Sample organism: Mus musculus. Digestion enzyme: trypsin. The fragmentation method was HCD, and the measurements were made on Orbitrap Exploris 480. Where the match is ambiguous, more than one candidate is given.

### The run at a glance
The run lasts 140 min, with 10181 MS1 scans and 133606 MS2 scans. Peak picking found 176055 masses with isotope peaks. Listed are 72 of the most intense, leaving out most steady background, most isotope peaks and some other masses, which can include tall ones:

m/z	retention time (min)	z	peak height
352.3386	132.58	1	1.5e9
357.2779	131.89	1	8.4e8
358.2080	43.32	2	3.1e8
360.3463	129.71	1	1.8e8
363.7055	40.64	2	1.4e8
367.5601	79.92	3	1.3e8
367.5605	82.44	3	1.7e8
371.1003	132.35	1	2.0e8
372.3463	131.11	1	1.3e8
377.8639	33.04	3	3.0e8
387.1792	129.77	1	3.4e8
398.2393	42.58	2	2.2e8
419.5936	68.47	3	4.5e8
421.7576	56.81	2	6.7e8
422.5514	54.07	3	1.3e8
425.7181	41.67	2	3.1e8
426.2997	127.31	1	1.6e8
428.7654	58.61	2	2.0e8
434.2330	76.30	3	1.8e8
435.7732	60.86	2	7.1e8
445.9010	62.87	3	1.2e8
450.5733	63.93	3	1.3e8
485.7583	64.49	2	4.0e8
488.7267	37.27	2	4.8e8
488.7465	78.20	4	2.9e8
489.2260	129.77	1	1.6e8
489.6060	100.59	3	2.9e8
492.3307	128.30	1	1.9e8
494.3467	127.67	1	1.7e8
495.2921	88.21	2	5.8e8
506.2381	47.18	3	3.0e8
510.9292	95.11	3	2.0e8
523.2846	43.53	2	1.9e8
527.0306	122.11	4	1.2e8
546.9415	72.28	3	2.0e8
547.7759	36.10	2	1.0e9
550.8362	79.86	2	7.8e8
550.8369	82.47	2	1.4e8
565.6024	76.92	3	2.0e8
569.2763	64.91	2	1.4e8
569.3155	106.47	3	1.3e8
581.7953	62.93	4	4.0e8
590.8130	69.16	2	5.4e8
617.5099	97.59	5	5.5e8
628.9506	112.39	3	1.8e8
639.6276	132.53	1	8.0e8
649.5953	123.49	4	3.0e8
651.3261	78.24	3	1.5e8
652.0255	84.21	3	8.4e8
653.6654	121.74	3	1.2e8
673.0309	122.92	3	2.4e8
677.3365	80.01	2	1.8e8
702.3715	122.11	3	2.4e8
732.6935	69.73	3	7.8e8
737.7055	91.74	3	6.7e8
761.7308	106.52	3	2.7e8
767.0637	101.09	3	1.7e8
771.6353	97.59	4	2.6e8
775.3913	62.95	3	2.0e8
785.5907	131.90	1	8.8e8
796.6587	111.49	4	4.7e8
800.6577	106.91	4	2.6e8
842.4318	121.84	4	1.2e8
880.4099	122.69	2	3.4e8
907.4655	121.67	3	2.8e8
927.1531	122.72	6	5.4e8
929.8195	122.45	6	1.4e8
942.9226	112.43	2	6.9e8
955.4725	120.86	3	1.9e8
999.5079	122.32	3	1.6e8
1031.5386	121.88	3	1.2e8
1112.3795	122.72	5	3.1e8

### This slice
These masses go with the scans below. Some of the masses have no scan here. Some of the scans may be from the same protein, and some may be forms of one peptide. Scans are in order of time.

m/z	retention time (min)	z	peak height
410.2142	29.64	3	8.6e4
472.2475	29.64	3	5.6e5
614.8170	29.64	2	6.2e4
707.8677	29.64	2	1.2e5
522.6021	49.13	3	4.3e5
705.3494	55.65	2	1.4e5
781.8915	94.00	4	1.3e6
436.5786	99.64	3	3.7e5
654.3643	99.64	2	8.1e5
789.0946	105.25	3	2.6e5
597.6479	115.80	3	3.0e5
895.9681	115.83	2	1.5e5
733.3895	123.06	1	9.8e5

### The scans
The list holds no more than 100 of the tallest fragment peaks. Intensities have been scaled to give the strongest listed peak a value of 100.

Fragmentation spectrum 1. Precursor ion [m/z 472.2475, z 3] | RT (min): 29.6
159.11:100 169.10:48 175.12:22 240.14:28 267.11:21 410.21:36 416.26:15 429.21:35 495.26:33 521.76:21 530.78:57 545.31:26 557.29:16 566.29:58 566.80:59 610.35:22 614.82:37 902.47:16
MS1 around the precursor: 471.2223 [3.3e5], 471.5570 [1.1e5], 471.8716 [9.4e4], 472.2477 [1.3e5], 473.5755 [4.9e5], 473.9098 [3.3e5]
Possible peptides:
1. SVPAASGGDKEAVAR, probability 0.99
Protein: Neurabin-2 (Ppp1r9b, Q6R891)
Matched peaks:
159.11 a2
169.10 b2-H2O
175.12 y1
240.14 int(PAA)
410.21 y13³⁺
416.26 y4
495.26 y10²⁺
521.76 y11-H2O²⁺
530.78 y11²⁺
545.31 y5
557.29 y12-H2O²⁺
566.29 y12²⁺
566.80 y12²⁺ iso1
614.82 y13²⁺
902.47 y9

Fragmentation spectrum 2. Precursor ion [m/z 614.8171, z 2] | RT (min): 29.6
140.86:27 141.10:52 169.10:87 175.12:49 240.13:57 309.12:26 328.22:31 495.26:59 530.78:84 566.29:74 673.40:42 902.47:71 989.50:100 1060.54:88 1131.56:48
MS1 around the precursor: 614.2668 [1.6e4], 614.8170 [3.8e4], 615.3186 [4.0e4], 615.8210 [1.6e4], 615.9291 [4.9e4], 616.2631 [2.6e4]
Compared with scan 1, the neutral mass is about 186.10 Da lighter. The two peak together, so the shorter may have broken off the longer in the ion source. Shared peaks include that scan's y1, y9, y10²⁺, y11²⁺ and y12²⁺.
Possible peptides:
1. PAASGGDKEAVAR, probability 0.99
Protein: Neurabin-2 (Ppp1r9b, Q6R891)
Matched peaks:
141.10 a2
169.10 b2
175.12 y1
240.13 b3
495.26 y10²⁺
530.78 y11²⁺
566.29 y12²⁺
673.40 y6
902.47 y9
989.50 y10
1060.54 y11
1131.56 y12

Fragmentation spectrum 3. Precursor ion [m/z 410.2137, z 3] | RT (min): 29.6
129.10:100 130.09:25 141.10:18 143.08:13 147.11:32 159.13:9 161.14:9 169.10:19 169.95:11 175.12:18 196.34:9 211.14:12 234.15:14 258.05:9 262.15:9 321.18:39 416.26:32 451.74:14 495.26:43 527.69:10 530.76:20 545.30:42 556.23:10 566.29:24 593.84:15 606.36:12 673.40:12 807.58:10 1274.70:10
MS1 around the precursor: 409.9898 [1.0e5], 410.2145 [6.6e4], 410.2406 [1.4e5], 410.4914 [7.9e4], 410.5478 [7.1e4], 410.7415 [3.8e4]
The same neutral mass as scan 2, in a different charge state and at about the same time. Shared peaks include scan 2's b2, y1, y6, y10²⁺ and y12²⁺.
Possible peptides:
1. PAASGGDKEAVAR, probability 0.99
Protein: Neurabin-2 (Ppp1r9b, Q6R891)
Matched peaks:
141.10 a2
143.08 int(AA)
169.10 b2
175.12 y1
416.26 y4
451.74 y9²⁺
495.26 y10²⁺
545.30 y5
556.23 b7
566.29 y12²⁺
673.40 y6

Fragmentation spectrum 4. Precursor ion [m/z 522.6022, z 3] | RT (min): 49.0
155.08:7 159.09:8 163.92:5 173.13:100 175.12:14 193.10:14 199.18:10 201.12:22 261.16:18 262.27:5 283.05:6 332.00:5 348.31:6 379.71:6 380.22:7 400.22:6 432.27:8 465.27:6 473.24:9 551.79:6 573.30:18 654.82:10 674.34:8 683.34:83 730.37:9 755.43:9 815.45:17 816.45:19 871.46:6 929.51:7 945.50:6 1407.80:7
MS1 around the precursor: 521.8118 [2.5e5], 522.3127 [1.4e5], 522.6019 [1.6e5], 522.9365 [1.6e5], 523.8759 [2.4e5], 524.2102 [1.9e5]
Possible peptides:
1. TVGYTVTAPEDTRR, probability 0.90
Protein: Phosphomannomutase 2 (Pmm2, Q9Z2M7)
Matched peaks:
173.13 a2
175.12 y1
201.12 b2
432.27 y3
473.24 y8²⁺
573.30 y10²⁺
654.82 y11²⁺
674.34 y12-H2O²⁺
683.34 y12²⁺

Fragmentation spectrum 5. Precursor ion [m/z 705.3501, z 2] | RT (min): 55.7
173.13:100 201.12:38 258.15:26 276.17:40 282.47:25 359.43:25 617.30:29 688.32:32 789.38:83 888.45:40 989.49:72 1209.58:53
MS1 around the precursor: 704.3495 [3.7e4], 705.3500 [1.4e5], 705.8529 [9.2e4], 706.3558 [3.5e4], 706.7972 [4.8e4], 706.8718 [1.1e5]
Possible peptides:
1. TVGYTVTAPEDTR, probability 0.99
Protein: Phosphomannomutase 2 (Pmm2, Q9Z2M7)
Matched peaks:
173.13 a2
201.12 b2
258.15 b3
276.17 y2
617.30 y5
688.32 y6
789.38 y7
888.45 y8
989.49 y9
1209.58 y11

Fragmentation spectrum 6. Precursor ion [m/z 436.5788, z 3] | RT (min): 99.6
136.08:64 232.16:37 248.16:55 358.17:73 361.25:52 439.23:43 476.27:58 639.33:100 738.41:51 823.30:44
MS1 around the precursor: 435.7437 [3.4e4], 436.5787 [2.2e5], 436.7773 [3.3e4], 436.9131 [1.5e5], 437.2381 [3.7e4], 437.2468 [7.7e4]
Possible peptides:
1. GSAAAVIVYDITK, probability 0.99
Protein: Ras-related protein Rab-31 (Rab31, Q921E2)
Matched peaks:
136.08 imm Y
248.16 y2
358.17 b5
361.25 y3
439.23 b6-H2O
476.27 y4
639.33 y5
738.41 y6

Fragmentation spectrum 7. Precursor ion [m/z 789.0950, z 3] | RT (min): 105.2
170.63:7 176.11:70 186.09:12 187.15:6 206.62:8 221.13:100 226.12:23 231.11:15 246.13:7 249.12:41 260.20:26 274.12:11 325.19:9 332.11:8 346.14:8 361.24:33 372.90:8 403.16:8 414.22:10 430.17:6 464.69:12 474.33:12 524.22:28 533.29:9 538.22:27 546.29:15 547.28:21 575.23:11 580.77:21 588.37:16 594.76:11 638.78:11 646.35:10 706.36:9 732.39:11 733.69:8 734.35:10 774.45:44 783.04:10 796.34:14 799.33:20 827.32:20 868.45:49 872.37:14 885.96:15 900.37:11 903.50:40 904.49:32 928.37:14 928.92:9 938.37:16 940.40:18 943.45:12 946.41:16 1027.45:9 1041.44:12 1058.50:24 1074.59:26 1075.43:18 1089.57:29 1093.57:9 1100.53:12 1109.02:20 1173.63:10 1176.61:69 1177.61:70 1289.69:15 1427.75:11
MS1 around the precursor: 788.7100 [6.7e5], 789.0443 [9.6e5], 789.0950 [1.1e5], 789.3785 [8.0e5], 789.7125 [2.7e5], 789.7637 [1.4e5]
Possible peptides:
1. LGESRDPLPQVVGLTASVGVGDAK, probability 0.90
Protein: Antiviral innate immune response receptor RIG-I (Rigi, Q6Q899)
Matched peaks:
546.29 y6
547.28 b10²⁺
646.35 b12²⁺
732.39 y8
868.45 b8
903.50 y19-NH3²⁺
1074.59 y12
1089.57 y22-NH3²⁺
1093.57 b10
1173.63 y13
Looks chimeric with: FTDDDKTDHLSWEWNLTIK [z=3] - b2 249.12, y2 260.20, y3 361.24, y4 474.33, y5 588.37, y6 774.45, b8 938.37, y9 1176.61, y10 1289.69

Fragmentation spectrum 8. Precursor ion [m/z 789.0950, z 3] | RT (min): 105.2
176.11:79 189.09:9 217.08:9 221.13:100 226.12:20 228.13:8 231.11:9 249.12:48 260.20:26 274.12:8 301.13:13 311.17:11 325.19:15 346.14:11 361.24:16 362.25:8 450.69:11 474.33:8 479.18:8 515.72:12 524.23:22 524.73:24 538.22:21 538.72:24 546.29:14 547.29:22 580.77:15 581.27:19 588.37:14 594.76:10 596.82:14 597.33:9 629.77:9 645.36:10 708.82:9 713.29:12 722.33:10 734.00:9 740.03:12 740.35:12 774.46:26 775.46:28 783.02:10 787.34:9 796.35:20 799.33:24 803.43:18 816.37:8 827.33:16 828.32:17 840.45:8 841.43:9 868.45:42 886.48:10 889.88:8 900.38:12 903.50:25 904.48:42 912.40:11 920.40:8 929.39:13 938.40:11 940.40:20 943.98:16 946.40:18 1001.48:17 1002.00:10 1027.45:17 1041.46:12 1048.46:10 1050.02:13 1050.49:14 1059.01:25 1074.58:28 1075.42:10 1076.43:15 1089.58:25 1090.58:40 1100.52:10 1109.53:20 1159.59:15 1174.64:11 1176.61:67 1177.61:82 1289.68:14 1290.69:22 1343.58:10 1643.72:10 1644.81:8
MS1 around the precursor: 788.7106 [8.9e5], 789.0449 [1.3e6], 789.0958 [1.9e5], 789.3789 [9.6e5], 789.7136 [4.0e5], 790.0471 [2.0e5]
Same precursor as scan 7 and at about the same time. Shared peaks include scan 7's b8, b10²⁺, y6 and y12.
Possible peptides:
1. LGESRDPLPQVVGLTASVGVGDAK, probability 0.90
Protein: Antiviral innate immune response receptor RIG-I (Rigi, Q6Q899)
Matched peaks:
546.29 y6
547.29 b10²⁺
596.82 b11²⁺
645.36 y7
803.43 y9
868.45 b8
886.48 y10-H2O
903.50 y19-NH3²⁺
904.48 y10
1074.58 y12
1089.58 y22-NH3²⁺
1174.64 b11-H2O
Looks chimeric with: FTDDDKTDHLSWEWNLTIK [z=3] - b2 249.12, y2 260.20, y3 361.24, y4 474.33, y5 588.37, y6 774.46, y9 1176.61

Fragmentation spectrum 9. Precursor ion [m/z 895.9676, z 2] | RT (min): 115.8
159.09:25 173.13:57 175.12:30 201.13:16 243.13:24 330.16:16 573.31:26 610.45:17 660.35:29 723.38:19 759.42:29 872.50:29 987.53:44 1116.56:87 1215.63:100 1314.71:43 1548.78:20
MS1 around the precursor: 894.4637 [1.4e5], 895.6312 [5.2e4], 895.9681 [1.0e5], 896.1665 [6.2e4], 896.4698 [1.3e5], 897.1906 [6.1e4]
Possible peptides:
1. IESFVVEDIVSGVQNR, probability 0.99
Protein: Antiviral innate immune response receptor RIG-I (Rigi, Q6Q899)
Matched peaks:
175.12 y1
243.13 b2
330.16 b3
573.31 y5
660.35 y6
759.42 y7
872.50 y8
987.53 y9
1116.56 y10
1215.63 y11
1314.71 y12
1548.78 y14

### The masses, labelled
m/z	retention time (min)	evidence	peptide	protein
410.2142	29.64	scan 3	PAASGGDKEAVAR	Ppp1r9b
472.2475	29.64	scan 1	SVPAASGGDKEAVAR	Ppp1r9b
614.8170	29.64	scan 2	PAASGGDKEAVAR	Ppp1r9b
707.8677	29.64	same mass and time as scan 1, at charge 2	SVPAASGGDKEAVAR	Ppp1r9b
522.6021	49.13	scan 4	TVGYTVTAPEDTRR	Pmm2
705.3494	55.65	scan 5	TVGYTVTAPEDTR	Pmm2
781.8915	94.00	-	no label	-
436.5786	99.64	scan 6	GSAAAVIVYDITK	Rab31
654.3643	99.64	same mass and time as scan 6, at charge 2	GSAAAVIVYDITK	Rab31
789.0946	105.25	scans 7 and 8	LGESRDPLPQVVGLTASVGVGDAK	Rigi
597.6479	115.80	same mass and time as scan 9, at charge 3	IESFVVEDIVSGVQNR	Rigi
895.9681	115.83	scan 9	IESFVVEDIVSGVQNR	Rigi
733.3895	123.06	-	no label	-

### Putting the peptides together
- Scans 1, 2 and 3: 2 peptides of Neurabin-2 (Ppp1r9b, Q6R891). These scans cover residues 154-168 of its 817 residues.
- Scans 4 and 5: 2 peptides of Phosphomannomutase 2 (Pmm2, Q9Z2M7). These scans cover residues 222-235 of its 242 residues.
- Scans 7, 8 and 9: 2 peptides of Antiviral innate immune response receptor RIG-I (Rigi, Q6Q899). These scans cover residues 396-419 and 890-905 of its 926 residues.